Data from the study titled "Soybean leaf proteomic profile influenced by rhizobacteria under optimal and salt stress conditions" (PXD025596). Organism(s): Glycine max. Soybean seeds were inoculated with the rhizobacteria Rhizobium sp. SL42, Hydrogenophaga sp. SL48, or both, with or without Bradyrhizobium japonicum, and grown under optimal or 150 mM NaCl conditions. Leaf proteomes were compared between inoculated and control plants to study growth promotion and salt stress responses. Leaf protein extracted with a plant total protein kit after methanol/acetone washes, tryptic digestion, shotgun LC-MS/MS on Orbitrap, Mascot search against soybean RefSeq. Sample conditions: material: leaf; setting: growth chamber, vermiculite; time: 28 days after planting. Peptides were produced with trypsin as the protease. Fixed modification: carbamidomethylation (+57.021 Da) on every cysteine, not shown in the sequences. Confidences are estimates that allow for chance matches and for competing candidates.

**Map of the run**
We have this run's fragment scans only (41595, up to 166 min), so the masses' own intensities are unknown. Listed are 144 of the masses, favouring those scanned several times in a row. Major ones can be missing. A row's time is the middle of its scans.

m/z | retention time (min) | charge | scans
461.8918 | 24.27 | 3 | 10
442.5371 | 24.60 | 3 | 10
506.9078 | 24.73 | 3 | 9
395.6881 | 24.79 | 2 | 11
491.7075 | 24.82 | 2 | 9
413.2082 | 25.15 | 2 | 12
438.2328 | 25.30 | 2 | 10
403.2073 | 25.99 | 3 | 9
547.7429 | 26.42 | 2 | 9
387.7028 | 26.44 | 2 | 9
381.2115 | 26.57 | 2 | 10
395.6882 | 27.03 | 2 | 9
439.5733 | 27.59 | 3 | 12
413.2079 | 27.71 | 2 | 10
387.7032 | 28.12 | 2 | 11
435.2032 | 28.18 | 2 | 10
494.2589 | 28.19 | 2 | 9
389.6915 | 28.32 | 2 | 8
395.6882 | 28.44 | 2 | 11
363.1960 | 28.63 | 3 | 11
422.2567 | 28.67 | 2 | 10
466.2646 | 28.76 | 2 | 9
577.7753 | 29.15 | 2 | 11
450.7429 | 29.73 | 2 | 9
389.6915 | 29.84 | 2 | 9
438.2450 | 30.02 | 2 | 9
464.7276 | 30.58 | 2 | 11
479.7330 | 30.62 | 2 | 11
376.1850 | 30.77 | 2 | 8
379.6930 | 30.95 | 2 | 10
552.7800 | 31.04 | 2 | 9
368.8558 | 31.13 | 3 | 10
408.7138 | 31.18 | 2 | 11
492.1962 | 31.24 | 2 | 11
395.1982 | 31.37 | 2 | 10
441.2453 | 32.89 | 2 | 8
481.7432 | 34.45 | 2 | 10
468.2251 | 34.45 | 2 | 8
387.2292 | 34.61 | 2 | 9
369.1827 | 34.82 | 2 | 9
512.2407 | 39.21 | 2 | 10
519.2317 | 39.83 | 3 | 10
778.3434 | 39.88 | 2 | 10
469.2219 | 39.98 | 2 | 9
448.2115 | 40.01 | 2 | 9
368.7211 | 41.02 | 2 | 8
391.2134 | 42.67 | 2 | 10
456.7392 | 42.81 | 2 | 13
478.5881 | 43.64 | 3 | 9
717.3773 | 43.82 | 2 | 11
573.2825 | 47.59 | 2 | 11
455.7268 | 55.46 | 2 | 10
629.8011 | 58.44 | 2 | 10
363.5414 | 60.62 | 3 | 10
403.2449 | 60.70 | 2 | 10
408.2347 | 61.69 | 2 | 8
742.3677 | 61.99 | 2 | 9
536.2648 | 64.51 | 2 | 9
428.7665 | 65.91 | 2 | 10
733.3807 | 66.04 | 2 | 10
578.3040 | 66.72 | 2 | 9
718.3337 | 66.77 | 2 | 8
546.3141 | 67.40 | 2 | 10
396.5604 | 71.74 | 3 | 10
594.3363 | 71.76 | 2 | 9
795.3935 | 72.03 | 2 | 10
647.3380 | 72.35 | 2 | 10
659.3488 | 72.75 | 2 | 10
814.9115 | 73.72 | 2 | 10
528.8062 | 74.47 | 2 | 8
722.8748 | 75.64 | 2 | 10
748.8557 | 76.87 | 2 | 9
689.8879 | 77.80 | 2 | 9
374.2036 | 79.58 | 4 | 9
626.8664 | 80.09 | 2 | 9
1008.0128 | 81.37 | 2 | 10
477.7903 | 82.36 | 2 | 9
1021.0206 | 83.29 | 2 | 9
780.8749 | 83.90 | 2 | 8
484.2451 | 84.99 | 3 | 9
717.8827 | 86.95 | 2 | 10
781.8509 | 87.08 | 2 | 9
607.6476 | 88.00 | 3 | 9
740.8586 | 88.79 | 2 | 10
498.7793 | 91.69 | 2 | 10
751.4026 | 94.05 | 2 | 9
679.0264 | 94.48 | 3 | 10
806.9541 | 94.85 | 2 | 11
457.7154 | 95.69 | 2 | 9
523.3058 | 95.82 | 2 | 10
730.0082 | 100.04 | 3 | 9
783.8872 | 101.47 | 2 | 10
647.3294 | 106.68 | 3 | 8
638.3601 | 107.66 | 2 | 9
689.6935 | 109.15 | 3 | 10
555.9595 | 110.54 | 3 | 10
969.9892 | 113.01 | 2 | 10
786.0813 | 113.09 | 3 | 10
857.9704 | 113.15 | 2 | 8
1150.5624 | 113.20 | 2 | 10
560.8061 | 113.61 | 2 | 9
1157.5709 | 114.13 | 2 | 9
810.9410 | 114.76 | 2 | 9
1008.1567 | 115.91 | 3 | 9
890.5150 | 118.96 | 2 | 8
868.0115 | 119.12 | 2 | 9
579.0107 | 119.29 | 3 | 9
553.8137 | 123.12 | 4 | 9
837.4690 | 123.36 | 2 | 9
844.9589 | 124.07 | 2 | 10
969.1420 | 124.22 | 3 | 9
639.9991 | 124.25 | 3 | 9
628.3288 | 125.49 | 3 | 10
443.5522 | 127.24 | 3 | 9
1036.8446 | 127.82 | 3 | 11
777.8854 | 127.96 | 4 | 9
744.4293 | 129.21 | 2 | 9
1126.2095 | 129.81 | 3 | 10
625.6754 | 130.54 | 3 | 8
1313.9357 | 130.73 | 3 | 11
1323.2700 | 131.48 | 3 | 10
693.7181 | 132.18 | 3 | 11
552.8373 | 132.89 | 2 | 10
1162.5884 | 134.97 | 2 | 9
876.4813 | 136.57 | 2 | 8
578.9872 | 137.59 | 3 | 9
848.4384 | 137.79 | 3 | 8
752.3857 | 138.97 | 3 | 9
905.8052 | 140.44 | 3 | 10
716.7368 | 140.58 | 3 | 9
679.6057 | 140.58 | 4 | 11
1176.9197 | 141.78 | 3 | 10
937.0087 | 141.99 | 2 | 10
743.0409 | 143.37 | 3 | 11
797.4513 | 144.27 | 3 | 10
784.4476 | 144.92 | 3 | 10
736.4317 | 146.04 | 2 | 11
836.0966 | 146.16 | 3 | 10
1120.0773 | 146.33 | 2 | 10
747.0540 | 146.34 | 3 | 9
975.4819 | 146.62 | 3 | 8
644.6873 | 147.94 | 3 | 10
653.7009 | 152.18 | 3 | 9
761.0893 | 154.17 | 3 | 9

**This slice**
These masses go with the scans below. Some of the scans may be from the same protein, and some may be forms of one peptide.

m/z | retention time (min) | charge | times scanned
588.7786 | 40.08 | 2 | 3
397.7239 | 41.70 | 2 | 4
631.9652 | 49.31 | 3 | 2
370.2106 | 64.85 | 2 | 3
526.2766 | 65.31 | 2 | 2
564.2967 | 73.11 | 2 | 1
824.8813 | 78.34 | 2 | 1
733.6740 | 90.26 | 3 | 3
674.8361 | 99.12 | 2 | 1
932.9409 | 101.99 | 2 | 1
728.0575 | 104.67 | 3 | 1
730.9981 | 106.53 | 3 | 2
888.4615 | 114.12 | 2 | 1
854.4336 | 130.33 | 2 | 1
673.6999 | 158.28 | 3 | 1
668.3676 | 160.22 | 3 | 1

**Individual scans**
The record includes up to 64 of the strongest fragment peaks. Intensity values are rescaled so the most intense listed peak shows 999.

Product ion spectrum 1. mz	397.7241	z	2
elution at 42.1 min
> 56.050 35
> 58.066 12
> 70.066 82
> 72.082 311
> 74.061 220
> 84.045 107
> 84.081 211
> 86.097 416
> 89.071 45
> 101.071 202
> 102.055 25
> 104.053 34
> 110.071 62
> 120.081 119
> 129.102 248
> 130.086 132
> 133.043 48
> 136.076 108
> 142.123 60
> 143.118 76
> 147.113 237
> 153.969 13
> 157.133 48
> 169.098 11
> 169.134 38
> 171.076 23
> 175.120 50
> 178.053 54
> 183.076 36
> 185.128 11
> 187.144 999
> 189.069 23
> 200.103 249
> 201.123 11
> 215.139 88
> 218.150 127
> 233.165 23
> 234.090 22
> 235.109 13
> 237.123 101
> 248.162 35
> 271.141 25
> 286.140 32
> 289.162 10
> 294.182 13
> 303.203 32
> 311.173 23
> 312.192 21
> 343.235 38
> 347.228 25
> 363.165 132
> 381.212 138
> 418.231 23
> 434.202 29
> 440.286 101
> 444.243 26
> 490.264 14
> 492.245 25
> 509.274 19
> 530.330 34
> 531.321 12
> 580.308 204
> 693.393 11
Interpretation: TIAQYAK
Est. probability: 99%
Annotation:
- 187.144: a2
- 86.097: immonium L/I
- 200.103: int(AQ)
- 129.102: y1-H2O
- 147.113: y1
- 74.061: a1
- 84.081: immonium K-NH3
- 580.308: y5
- 101.071: immonium Q
- 381.212: y3
- 130.086: y1-NH3
- 363.165: int(AQY)
- 218.150: y2
- 136.076: immonium Y
- 84.045: immonium Q-NH3
- 215.139: b2
- 157.133: int(IA-CO)
- 434.202: int(AQYA)
- 492.245: y4-NH3
- 509.274: y4
- 235.109: int(YA)
- 201.123: y2-NH3
- 693.393: y6
- 185.128: int(IA)

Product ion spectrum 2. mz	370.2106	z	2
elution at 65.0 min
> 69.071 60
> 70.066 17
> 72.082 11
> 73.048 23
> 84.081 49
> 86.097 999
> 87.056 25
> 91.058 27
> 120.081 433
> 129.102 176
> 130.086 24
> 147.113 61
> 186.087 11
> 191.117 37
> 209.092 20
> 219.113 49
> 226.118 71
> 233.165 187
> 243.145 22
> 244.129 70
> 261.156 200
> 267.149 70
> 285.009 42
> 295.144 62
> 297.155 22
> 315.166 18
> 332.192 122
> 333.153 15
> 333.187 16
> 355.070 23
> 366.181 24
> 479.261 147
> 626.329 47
Interpretation: FALFGGK
Est. probability: 50%
Other possibilities: something else [50%]
Annotation:
- 86.097: immonium L/I
- 120.081: immonium F
- 261.156: y3
- 129.102: y1-H2O
- 479.261: b4
- 332.192: b3
- 244.129: y3-NH3
- 147.113: y1
- 84.081: immonium K-NH3
- 219.113: b2
- 191.117: a2
- 130.086: y1-NH3
- 243.145: y3-H2O

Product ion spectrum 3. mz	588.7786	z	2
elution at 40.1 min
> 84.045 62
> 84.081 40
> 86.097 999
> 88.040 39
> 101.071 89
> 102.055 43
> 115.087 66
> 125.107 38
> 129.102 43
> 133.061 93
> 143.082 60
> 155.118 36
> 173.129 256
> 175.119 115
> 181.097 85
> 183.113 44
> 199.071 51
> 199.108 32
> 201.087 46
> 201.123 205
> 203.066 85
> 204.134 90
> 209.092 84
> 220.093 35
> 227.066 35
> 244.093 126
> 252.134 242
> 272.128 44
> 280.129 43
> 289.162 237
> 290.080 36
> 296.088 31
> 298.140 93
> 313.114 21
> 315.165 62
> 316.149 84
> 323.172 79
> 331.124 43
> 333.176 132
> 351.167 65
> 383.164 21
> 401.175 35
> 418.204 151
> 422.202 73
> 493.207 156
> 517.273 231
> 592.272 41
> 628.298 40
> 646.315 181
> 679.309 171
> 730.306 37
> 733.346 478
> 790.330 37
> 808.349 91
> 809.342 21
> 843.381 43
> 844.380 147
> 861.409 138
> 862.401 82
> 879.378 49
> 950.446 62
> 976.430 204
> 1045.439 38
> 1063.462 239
Interpretation: LSDQSEVENR
Est. probability: 99%
Annotation:
- 86.097: immonium L/I
- 733.346: y6
- 173.129: a2
- 1063.462: y9
- 289.162: y2
- 517.273: y4
- 201.123: b2
- 976.430: y8
- 646.315: y5
- 418.204: y3
- 844.380: y7-NH3
- 861.409: y7
- 244.093: int(DQ)
- 175.119: y1
- 298.140: b3-H2O
- 101.071: immonium Q
- 203.066: int(SD)
- 316.149: b3
- 422.202: y7-H2O 2+
- 84.045: immonium E-H2O
- 183.113: b2-H2O
- 102.055: immonium E
- 331.124: int(SDQ)
- 88.040: immonium D
- 401.175: y3-NH3
- 313.114: int(SDQ-H2O)

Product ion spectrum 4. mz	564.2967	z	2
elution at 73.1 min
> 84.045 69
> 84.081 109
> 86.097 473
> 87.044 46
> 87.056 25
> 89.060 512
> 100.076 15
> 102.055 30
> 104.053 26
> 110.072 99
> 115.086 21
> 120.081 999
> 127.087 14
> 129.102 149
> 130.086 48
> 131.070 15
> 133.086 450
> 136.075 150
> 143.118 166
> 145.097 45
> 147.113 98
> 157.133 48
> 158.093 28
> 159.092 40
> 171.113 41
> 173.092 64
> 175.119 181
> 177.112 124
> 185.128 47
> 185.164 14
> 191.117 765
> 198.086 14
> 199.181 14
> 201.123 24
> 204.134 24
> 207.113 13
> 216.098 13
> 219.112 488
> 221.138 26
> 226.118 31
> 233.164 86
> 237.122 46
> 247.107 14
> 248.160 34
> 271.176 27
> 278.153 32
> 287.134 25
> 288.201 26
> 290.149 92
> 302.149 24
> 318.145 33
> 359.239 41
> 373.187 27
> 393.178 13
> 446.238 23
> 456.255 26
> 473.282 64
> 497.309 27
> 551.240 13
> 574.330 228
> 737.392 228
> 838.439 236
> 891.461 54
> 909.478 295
Interpretation: AFATYTNAIR
Est. probability: 99%
Annotation:
- 120.081: immonium F
- 191.117: a2
- 219.112: b2
- 86.097: immonium L/I
- 909.478: y8
- 838.439: y7
- 737.392: y6
- 574.330: y5
- 175.119: y1
- 136.075: immonium Y
- 290.149: b3
- 173.092: int(AT)
- 473.282: y4
- 891.461: y8-H2O
- 157.133: int(AI-CO)
- 185.128: int(AI)
- 145.097: int(AT-CO)
- 359.239: y3
- 158.093: y1-NH3
- 271.176: y2-NH3
- 373.187: b4-H2O
- 288.201: y2
- 456.255: y4-NH3
- 287.134: int(TNA)
- 87.056: immonium N
- 446.238: y8-H2O 2+
- 198.086: int(TN-H2O)
- 216.098: int(TN)

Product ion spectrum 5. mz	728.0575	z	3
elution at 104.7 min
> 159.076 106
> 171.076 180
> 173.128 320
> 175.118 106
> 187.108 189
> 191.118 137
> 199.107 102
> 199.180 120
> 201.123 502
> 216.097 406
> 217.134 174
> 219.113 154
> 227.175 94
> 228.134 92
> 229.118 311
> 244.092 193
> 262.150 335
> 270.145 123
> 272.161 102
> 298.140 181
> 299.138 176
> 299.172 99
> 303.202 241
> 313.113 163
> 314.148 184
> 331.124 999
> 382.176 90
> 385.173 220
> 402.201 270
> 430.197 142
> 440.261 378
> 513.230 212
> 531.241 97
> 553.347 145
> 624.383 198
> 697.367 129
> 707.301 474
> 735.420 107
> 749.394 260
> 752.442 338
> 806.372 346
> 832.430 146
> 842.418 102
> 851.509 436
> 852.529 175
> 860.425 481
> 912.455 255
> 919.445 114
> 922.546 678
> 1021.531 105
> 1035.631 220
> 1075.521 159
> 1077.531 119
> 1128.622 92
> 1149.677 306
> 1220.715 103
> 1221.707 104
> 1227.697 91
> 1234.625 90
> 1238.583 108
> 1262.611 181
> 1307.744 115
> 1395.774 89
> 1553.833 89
Interpretation: SGADVTVASSSANLAVQALHGVK
Est. probability: 90%
Annotation:
- 331.124: b4
- 922.546: y9
- 851.509: y8
- 216.097: b3
- 440.261: y4
- 752.442: y7
- 1149.677: y11
- 402.201: a5
- 303.202: y3
- 1035.631: y10
- 513.230: b6-H2O
- 624.383: y6
- 244.092: int(GAD)
- 313.113: b4-H2O
- 553.347: y5
- 430.197: b5
- 1307.744: y13
- 735.420: y7-NH3
- 1220.715: y12
- 272.161: int(TVA)
- 299.172: int(ANL)
- 531.241: b6
Probable second peptide in the scan: AFYYYFVEAQR (2+), giving y1 175.118, b2 219.113, b3 382.176, y6 749.394, y7 912.455, y8 1075.521, y9 1238.583

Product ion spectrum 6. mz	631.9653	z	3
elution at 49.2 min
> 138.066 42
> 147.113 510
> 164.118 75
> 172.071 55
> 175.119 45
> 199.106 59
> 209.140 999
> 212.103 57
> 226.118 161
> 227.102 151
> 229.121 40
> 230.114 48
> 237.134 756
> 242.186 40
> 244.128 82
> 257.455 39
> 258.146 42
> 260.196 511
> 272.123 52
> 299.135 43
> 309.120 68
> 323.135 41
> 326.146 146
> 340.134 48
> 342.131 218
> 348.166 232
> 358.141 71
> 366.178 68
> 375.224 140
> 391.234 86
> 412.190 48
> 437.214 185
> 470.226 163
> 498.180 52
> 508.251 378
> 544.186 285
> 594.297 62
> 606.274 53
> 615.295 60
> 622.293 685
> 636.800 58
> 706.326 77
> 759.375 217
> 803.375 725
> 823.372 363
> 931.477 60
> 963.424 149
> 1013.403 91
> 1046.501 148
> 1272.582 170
Interpretation: HVEAANPEDKPSEDDLK
Est. probability: 99%
Annotation:
- 209.140: a2
- 237.134: b2
- 803.375: y7
- 622.293: b6
- 260.196: y2
- 147.113: y1
- 508.251: b5
- 544.186: int(PSEDD)
- 348.166: b3-H2O
- 342.131: int(PED)
- 437.214: b4
- 470.226: int(PEDK)
- 227.102: int(PE)
- 963.424: b9
- 1046.501: y9
- 375.224: y3
- 244.128: int(DK)
- 706.326: y6
- 366.178: b3
- 594.297: a6
- 931.477: y8
- 199.106: int(PE-CO)
- 636.800: y11 2+
- 212.103: int(NP)
- 272.123: int(EAA)
- 242.186: y2-H2O

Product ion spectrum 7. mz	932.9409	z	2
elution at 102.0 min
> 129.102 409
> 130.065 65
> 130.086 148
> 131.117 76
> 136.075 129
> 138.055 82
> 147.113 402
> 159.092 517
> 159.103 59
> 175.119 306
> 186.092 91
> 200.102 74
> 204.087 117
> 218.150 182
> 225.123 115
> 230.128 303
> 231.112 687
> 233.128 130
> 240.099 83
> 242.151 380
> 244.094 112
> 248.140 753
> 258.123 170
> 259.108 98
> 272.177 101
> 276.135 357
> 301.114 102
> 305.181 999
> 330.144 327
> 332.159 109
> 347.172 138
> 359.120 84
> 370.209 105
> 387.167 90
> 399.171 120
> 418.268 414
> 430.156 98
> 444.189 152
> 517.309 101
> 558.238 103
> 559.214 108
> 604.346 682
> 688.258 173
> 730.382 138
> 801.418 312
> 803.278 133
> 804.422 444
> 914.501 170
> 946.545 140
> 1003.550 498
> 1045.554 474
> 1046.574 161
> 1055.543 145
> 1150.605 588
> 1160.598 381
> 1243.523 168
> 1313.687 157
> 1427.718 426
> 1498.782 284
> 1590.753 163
Interpretation: QFADNEDLQAEWLSAK
Est. probability: 99%
Annotation:
- 305.181: y3
- 248.140: a2
- 604.346: y5
- 159.092: immonium W
- 1045.554: y9
- 804.422: y7
- 418.268: y4
- 129.102: y1-H2O
- 147.113: y1
- 1160.598: y10
- 242.151: int(LQ)
- 276.135: b2
- 330.144: b3-NH3
- 218.150: y2
- 688.258: b6-NH3
- 258.123: b2-H2O
- 1243.523: b11-H2O
- 444.189: b4-H2O
- 130.086: y1-NH3
- 347.172: b3
- 803.278: b7-NH3
- 244.094: int(NE)
- 559.214: b5-NH3
- 558.238: b5-H2O
- 301.114: int(ADN)
- 430.156: int(ADNE)
- 259.108: b2-NH3
- 387.167: int(AEW)
- 359.120: int(DNE)
- 200.102: int(QA)

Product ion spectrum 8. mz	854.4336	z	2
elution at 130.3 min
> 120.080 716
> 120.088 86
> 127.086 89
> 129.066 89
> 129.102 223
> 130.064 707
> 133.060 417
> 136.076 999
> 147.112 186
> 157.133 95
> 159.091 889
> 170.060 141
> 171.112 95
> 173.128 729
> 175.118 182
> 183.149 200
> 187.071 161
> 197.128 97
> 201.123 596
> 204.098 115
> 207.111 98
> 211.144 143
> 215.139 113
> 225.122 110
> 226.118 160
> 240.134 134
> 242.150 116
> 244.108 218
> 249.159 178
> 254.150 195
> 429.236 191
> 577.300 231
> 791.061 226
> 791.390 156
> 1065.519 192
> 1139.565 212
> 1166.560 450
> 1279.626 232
Interpretation: SLLDLTCQTVADMIK
Est. probability: 90%
Annotation:
- 173.128: a2
- 201.123: b2
- 1166.560: y10
- 1279.626: y11
- 577.300: y5
- 129.102: y1-H2O
- 1065.519: y9
- 429.236: b4
- 147.112: y1

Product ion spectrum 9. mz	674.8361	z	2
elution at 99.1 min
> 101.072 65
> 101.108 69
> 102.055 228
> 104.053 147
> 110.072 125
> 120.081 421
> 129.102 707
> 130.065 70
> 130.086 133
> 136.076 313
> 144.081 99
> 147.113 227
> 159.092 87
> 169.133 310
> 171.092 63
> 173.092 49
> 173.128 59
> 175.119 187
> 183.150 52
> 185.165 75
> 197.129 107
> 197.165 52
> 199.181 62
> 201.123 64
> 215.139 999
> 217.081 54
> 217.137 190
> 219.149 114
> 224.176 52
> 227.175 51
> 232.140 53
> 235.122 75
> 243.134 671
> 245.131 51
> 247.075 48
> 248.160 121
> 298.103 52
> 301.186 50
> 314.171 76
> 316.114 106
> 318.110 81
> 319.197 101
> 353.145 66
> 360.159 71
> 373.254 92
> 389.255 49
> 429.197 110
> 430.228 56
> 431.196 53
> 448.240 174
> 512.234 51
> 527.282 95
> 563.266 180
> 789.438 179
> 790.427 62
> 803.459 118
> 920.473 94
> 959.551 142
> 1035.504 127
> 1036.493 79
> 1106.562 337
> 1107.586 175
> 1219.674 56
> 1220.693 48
Interpretation: LEADMLLDEATK
Est. probability: 99%
Annotation:
- 215.139: a2
- 129.102: y1-H2O
- 243.134: b2
- 102.055: immonium E
- 147.113: y1
- 217.137: int(ML-CO)
- 563.266: y5
- 789.438: y7
- 448.240: y4
- 104.053: immonium M
- 130.086: y1-NH3
- 1035.504: y9
- 248.160: y2
- 429.197: b4
- 316.114: int(EAD)
- 319.197: y3
- 920.473: y8
- 318.110: int(ADM)
- 314.171: b3
- 360.159: int(DML)
- 101.108: immonium K
- 199.181: int(LL-CO)
- 430.228: y4-H2O
- 431.196: int(ADML)
- 298.103: int(EAD-H2O)
- 227.175: int(LL)
- 245.131: int(ML)
- 301.186: y3-H2O
- 173.092: int(AT)
- 247.075: int(DM)

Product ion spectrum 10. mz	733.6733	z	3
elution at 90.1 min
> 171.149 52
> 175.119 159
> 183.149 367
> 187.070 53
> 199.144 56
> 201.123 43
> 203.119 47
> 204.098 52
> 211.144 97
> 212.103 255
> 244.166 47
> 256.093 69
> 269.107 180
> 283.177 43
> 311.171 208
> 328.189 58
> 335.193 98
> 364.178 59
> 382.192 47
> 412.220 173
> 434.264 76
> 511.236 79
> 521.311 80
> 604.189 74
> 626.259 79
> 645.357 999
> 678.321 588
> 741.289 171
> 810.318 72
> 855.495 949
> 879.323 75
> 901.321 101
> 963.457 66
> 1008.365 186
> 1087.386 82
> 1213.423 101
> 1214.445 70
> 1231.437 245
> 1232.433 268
Interpretation: HMIEDDCADSGIPLPNVTSK
Est. probability: 99%
Annotation:
- 645.357: y6
- 855.495: y8
- 183.149: int(IP-CO)
- 1232.433: b11 M+1
- 212.103: int(PN)
- 1231.437: b11
- 311.171: int(PNV)
- 269.107: b2
- 412.220: int(PNVT)
- 741.289: b6
- 1213.423: b11-H2O
- 901.321: b7
- 335.193: y3
- 211.144: int(IP)
- 1087.386: b9
- 521.311: int(PLPNV)
- 511.236: b4
- 626.259: b5
- 434.264: y4
- 364.178: b3-H2O
- 187.070: int(AD)
- 382.192: b3
- 201.123: int(VT)

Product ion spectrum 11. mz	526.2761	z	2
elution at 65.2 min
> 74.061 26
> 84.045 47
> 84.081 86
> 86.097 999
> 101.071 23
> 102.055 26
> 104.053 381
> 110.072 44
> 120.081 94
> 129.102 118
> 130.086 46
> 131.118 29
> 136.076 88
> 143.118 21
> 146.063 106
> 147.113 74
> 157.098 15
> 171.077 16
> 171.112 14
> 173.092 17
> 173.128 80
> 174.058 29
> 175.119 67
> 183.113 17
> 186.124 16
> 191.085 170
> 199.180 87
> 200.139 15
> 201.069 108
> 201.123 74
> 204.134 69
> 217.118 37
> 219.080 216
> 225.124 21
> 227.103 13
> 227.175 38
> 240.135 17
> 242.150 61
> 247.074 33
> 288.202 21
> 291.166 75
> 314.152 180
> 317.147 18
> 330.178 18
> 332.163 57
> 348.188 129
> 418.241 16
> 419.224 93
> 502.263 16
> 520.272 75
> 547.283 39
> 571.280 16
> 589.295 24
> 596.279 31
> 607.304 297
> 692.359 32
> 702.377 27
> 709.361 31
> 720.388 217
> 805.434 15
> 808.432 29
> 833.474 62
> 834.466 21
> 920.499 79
Interpretation: MSILSTAGSGK
Est. probability: 99%
Annotation:
- 86.097: immonium L/I
- 104.053: immonium M
- 607.304: y7
- 720.388: y8
- 219.080: b2
- 314.152: b3-H2O
- 191.085: a2
- 348.188: y4
- 129.102: y1-H2O
- 201.069: b2-H2O
- 419.224: y5
- 199.180: int(IL-CO)
- 84.081: immonium K-NH3
- 173.128: int(SI-CO)
- 920.499: y10
- 291.166: y3
- 520.272: y6
- 201.123: int(SI)
- 147.113: y1
- 204.134: y2
- 833.474: y9
- 332.163: b3
- 130.086: y1-NH3
- 227.175: int(IL)
- 702.377: y8-H2O
- 74.061: immonium T
- 589.295: y7-H2O
- 330.178: y4-H2O
- 317.147: int(STAG)
- 183.113: int(SI-H2O)
- 173.092: int(TA)
- 502.263: y6-H2O
- 186.124: y2-H2O

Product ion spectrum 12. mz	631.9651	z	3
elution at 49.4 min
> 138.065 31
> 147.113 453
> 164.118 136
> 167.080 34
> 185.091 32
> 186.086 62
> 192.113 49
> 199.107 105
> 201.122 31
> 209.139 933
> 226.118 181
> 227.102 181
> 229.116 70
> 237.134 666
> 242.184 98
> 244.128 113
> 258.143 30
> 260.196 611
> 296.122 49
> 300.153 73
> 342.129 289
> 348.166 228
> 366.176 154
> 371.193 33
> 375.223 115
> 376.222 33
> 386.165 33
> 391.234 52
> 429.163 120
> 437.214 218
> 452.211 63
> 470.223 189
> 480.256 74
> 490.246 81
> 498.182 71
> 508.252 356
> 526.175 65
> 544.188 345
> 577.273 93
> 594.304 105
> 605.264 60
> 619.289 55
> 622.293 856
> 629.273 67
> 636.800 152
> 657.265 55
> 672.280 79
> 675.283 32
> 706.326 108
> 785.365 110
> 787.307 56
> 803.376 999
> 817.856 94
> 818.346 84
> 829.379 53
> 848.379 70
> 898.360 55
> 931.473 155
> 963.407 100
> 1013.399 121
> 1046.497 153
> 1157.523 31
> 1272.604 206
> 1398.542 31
The same precursor as scan 6 and at about the same time. Recurring here: that scan's y1, y2, y3, y6, y7, y8, y9 and y11 2+.
Interpretation: HVEAANPEDKPSEDDLK
Est. probability: 99%
Annotation:
- 803.376: y7
- 209.139: a2
- 622.293: b6
- 237.134: b2
- 260.196: y2
- 147.113: y1
- 508.252: b5
- 544.188: int(PSEDD)
- 342.129: int(PED)
- 348.166: b3-H2O
- 437.214: b4
- 1272.604: y11
- 470.223: int(PEDK)
- 227.102: int(PE)
- 931.473: y8
- 366.176: b3
- 1046.497: y9
- 636.800: y11 2+
- 429.163: int(PSED)
- 375.223: y3
- 244.128: int(DK)
- 785.365: y7-H2O
- 706.326: y6
- 199.107: int(PE-CO)
- 963.407: b9
- 242.184: y2-H2O
- 817.856: b15 2+
- 490.246: y4
- 480.256: a5
- 300.153: int(VEA)
- 229.116: int(VE)
- 186.086: int(AN)
- 605.264: b6-NH3
- 619.289: y5
- 829.379: y15 2+
- 167.080: int(PS-H2O)
- 386.165: int(EAAN)
- 371.193: int(VEAA)
- 185.091: int(PS)
- 1157.523: y10-H2O
- 201.122: int(VE-CO)

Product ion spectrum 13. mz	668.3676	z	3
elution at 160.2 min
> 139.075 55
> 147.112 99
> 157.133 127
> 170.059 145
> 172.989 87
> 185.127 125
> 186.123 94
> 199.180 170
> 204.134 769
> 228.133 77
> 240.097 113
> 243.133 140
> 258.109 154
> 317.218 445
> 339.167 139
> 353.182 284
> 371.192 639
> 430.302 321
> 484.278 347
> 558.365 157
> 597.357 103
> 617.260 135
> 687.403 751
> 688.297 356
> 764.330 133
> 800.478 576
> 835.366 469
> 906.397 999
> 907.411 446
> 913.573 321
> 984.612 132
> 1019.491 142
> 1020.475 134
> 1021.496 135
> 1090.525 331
Interpretation: APGTTMEFAIALIEQLIGK
Est. probability: 99%
Annotation:
- 906.397: b9
- 204.134: y2
- 687.403: y6
- 371.192: int(IEQ)
- 800.478: y7
- 835.366: b8
- 317.218: y3
- 688.297: b7
- 484.278: int(LIEQ)
- 1090.525: b11
- 430.302: y4
- 913.573: y8
- 353.182: int(IEQ-H2O)
- 558.365: y5
- 258.109: int(EQ)
- 1019.491: b10
- 243.133: int(IE)
- 617.260: int(PGTTME)
- 984.612: y9
- 157.133: int(AI-CO)
- 185.127: int(AI)
- 240.097: int(EQ-H2O)
- 147.112: y1
- 186.123: y2-H2O

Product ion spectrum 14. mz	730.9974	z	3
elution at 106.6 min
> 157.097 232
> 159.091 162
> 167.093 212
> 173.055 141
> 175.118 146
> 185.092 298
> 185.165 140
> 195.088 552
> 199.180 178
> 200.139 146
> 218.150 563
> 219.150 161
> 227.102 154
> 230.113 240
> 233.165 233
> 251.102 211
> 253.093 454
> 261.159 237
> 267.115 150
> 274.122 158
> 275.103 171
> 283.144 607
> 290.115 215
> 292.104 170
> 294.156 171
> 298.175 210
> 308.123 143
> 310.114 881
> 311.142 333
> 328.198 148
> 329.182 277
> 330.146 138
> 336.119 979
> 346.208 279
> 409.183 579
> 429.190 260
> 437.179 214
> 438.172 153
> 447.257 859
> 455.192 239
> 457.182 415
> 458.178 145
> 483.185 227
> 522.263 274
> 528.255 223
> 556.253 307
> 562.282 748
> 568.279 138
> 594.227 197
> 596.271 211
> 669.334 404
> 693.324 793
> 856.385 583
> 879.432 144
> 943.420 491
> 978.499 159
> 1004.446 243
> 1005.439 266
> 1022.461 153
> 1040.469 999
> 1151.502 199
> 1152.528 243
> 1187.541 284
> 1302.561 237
Interpretation: GDYFLVGHDFPSYMDTQAK
Est. probability: 99%
Annotation:
- 1040.469: y9
- 336.119: b3
- 310.114: int(GHD)
- 447.257: y4
- 693.324: y6
- 562.282: y5
- 856.385: y7
- 409.183: int(VGHD)
- 218.150: y2
- 195.088: int(GH)
- 943.420: y8
- 253.093: int(HD)
- 457.182: int(GHDF)
- 185.092: int(PS)
- 1187.541: y10
- 346.208: y3
- 329.182: y3-NH3
- 1004.446: b9
- 230.113: int(TQ)
- 455.192: a4
- 261.159: int(FL)
- 1302.561: y11
- 233.165: int(FL-CO)
- 157.097: int(VG)
- 483.185: b4
- 167.093: int(GH-CO)
- 251.102: int(SY)
- 596.271: b5
- 294.156: int(VGH)
- 1022.461: y9-H2O
- 328.198: y3-H2O
- 200.139: y2-H2O
- 308.123: a3
- 173.055: b2
- 568.279: a5

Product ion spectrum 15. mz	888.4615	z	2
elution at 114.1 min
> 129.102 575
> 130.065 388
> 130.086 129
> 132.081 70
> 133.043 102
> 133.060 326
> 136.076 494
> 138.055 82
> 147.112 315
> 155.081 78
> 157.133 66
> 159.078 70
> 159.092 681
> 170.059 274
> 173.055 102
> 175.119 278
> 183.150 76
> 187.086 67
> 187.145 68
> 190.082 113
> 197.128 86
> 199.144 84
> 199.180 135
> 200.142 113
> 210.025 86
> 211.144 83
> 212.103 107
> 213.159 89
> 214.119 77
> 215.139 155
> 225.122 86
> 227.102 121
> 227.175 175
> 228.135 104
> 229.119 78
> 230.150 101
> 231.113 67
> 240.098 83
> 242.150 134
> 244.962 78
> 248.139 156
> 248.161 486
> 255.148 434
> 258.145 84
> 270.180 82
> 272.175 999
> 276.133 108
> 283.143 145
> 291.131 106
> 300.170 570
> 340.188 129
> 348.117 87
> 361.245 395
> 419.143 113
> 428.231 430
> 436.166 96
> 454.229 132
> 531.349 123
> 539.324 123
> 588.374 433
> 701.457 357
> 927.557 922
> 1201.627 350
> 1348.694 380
Interpretation: WLQFCNPELGGIITK
Est. probability: 99%
Annotation:
- 272.175: a2
- 927.557: y9
- 159.092: immonium W
- 129.102: y1-H2O
- 300.170: b2
- 248.161: y2
- 588.374: y6
- 428.231: b3
- 361.245: y3
- 1348.694: y12
- 701.457: y7
- 1201.627: y11
- 147.112: y1
- 227.175: int(II)
- 248.139: int(QF-CO)
- 215.139: int(IT)
- 199.180: int(II-CO)
- 242.150: int(LQ)
- 454.229: int(NPEL)
- 130.086: y1-NH3
- 340.188: int(PEL)
- 531.349: y5
- 227.102: int(PE)
- 276.133: int(QF)
- 212.103: int(NP)
- 228.135: int(LGG)
- 133.043: immonium C(cam)
- 230.150: y2-H2O
- 436.166: int(QFC)
- 197.128: int(IT-H2O)
- 187.145: int(IT-CO)

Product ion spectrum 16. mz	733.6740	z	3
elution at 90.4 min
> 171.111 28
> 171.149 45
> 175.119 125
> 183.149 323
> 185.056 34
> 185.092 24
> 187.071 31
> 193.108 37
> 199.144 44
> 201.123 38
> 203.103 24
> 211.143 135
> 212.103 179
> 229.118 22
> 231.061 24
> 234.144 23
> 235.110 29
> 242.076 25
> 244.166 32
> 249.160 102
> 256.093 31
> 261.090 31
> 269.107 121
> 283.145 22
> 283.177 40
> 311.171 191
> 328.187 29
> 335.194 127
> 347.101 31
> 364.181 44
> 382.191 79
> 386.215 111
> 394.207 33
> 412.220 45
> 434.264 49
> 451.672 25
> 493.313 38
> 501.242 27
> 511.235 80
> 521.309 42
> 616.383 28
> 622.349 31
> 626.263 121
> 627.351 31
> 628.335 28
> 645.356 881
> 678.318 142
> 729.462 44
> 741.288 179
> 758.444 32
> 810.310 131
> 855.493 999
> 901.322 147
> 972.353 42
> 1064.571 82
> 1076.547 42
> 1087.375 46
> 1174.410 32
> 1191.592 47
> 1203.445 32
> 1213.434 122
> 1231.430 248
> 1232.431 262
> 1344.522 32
Same precursor as scan 10 and at about the same time. The peaks in common include scan 10's b6, b7, b9, b11, y3, y4, y6 and y8.
Interpretation: HMIEDDCADSGIPLPNVTSK
Est. probability: 99%
Annotation:
- 855.493: y8
- 645.356: y6
- 183.149: int(IP-CO)
- 1232.431: b11 M+1
- 1231.430: b11
- 311.171: int(PNV)
- 212.103: int(PN)
- 741.288: b6
- 901.322: b7
- 211.143: int(IP)
- 335.194: y3
- 1213.434: b11-H2O
- 269.107: b2
- 626.263: b5
- 511.235: b4
- 382.191: b3
- 434.264: y4
- 1087.375: b9
- 412.220: int(PNVT)
- 364.181: b3-H2O
- 972.353: b8
- 521.309: int(PLPNV)
- 201.123: int(VT)
- 1344.522: b12
- 1174.410: b10
- 1203.445: a11
- 758.444: y7
- 347.101: int(DCA)
- 187.071: int(AD)
- 627.351: y6-H2O
- 171.111: int(GI)
- 628.335: y6-NH3
- 231.061: int(DD)
- 234.144: y2

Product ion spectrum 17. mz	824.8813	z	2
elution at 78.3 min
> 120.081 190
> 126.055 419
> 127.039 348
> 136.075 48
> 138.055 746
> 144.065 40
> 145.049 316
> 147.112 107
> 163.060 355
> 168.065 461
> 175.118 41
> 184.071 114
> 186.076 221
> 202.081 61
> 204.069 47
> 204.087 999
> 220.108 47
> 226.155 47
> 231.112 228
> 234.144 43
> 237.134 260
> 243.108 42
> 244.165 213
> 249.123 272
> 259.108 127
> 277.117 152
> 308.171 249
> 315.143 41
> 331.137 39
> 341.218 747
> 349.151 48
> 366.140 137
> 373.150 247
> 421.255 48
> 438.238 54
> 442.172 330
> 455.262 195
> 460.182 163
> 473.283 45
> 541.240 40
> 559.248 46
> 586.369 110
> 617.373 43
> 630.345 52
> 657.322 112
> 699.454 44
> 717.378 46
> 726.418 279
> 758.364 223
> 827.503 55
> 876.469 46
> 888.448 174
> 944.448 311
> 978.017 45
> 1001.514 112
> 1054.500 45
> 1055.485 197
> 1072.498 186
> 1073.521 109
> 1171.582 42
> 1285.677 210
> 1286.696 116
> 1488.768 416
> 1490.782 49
Interpretation: EFNSVQWTSDNPPK
Est. probability: 99%
Annotation:
- 341.218: y3
- 944.448: y8
- 249.123: a2
- 373.150: b3-H2O
- 758.364: y7
- 244.165: y2
- 1055.485: y9-NH3
- 455.262: y4
- 120.081: immonium F
- 1072.498: y9
- 460.182: b4-H2O
- 277.117: b2
- 259.108: b2-H2O
- 657.322: y6
- 147.112: y1
- 438.238: y4-NH3
- 349.151: int(FNS)
- 226.155: y2-H2O
- 559.248: b5-H2O
- 1054.500: y9-H2O
- 1171.582: y10
- 331.137: int(FNS-H2O)

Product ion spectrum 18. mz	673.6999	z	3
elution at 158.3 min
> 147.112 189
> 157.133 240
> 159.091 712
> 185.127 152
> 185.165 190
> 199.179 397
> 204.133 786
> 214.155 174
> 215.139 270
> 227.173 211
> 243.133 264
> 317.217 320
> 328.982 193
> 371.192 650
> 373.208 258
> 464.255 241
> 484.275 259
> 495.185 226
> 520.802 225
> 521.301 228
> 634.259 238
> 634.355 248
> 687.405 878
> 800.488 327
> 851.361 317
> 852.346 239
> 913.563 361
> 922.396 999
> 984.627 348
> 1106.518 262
Against scan 13, the neutral mass is about 16.00 Da heavier. Recurring here: scan 13's y1, y2, y3, y6, y7 and y8. Moved by the same mass: scan 13's b8 to 851.361, b9 to 922.396, b11 to 1106.518.
Interpretation: APGTTM[Oxidation]EFAIALIEQLIGK
Est. probability: 98%
Annotation:
- 922.396: b9
- 687.405: y6
- 204.133: y2
- 371.192: int(IEQ)
- 199.179: int(LI-CO)
- 913.563: y8
- 800.488: y7
- 317.217: y3
- 851.361: b8
- 215.139: int(IE-CO)
- 243.133: int(IE)
- 1106.518: b11
- 484.275: int(LIEQ)
- 157.133: int(AI-CO)
- 227.173: int(LI)
- 147.112: y1
- 185.127: int(AI)

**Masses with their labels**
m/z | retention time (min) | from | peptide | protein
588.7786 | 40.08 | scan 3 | LSDQSEVENR | DJ-1/PfpI domain-containing protein (I1M322)
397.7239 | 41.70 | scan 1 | TIAQYAK | Alpha-1,4 glucan phosphorylase (I1KYU6)
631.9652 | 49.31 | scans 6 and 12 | HVEAANPEDKPSEDDLK | SKP1-like protein (A0A0R0LC97)
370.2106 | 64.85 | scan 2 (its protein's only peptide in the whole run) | FALFGGK (uncertain) | Uncharacterized protein (K7MF12), if the peptide is right (rests on one peptide)
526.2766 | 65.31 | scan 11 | MSILSTAGSGK | Alpha-1,4 glucan phosphorylase (I1KYU6)
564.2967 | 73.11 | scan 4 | AFATYTNAIR | Alpha-1,4 glucan phosphorylase (I1KYU6)
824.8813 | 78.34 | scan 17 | EFNSVQWTSDNPPK | DJ-1/PfpI domain-containing protein (I1M322)
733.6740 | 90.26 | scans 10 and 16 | HMIEDDCADSGIPLPNVTSK | SKP1-like protein (A0A0R0LC97)
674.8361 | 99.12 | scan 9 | LEADMLLDEATK | DJ-1/PfpI domain-containing protein (I1M322)
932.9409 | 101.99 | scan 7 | QFADNEDLQAEWLSAK | Alpha-1,4 glucan phosphorylase (I1KYU6)
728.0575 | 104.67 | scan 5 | SGADVTVASSSANLAVQALHGVK | DJ-1/PfpI domain-containing protein (I1M322)
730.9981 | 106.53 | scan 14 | GDYFLVGHDFPSYMDTQAK | Alpha-1,4 glucan phosphorylase (I1KYU6)
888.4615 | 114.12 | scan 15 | WLQFCNPELGGIITK | Alpha-1,4 glucan phosphorylase (I1KYU6)
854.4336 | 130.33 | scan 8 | SLLDLTCQTVADMIK | SKP1-like protein (A0A0R0LC97)
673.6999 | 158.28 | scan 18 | APGTTM[Oxidation]EFAIALIEQLIGK | DJ-1/PfpI domain-containing protein (I1M322)
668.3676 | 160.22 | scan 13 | APGTTMEFAIALIEQLIGK | DJ-1/PfpI domain-containing protein (I1M322)

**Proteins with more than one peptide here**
- Scans 1, 4, 7, 11, 14 and 15: 6 peptides of Alpha-1,4 glucan phosphorylase (LOC100789789, I1KYU6). These scans cover residues 499-513, 532-547, 621-630, 781-799, 813-823 and 829-835 of its 846 residues.
- Scans 3, 5, 9, 13, 17 and 18: 5 peptides of DJ-1/PfpI domain-containing protein (LOC100807226, I1M322). These scans cover residues 73-95, 200-218, 242-255, 302-313 and 383-392 of its 437 residues.
- Scans 6, 8, 10, 12 and 16: 3 peptides of SKP1-like protein (LOC100809769, A0A0R0LC97). These scans cover residues 32-51, 63-79 and 107-121 of its 155 residues.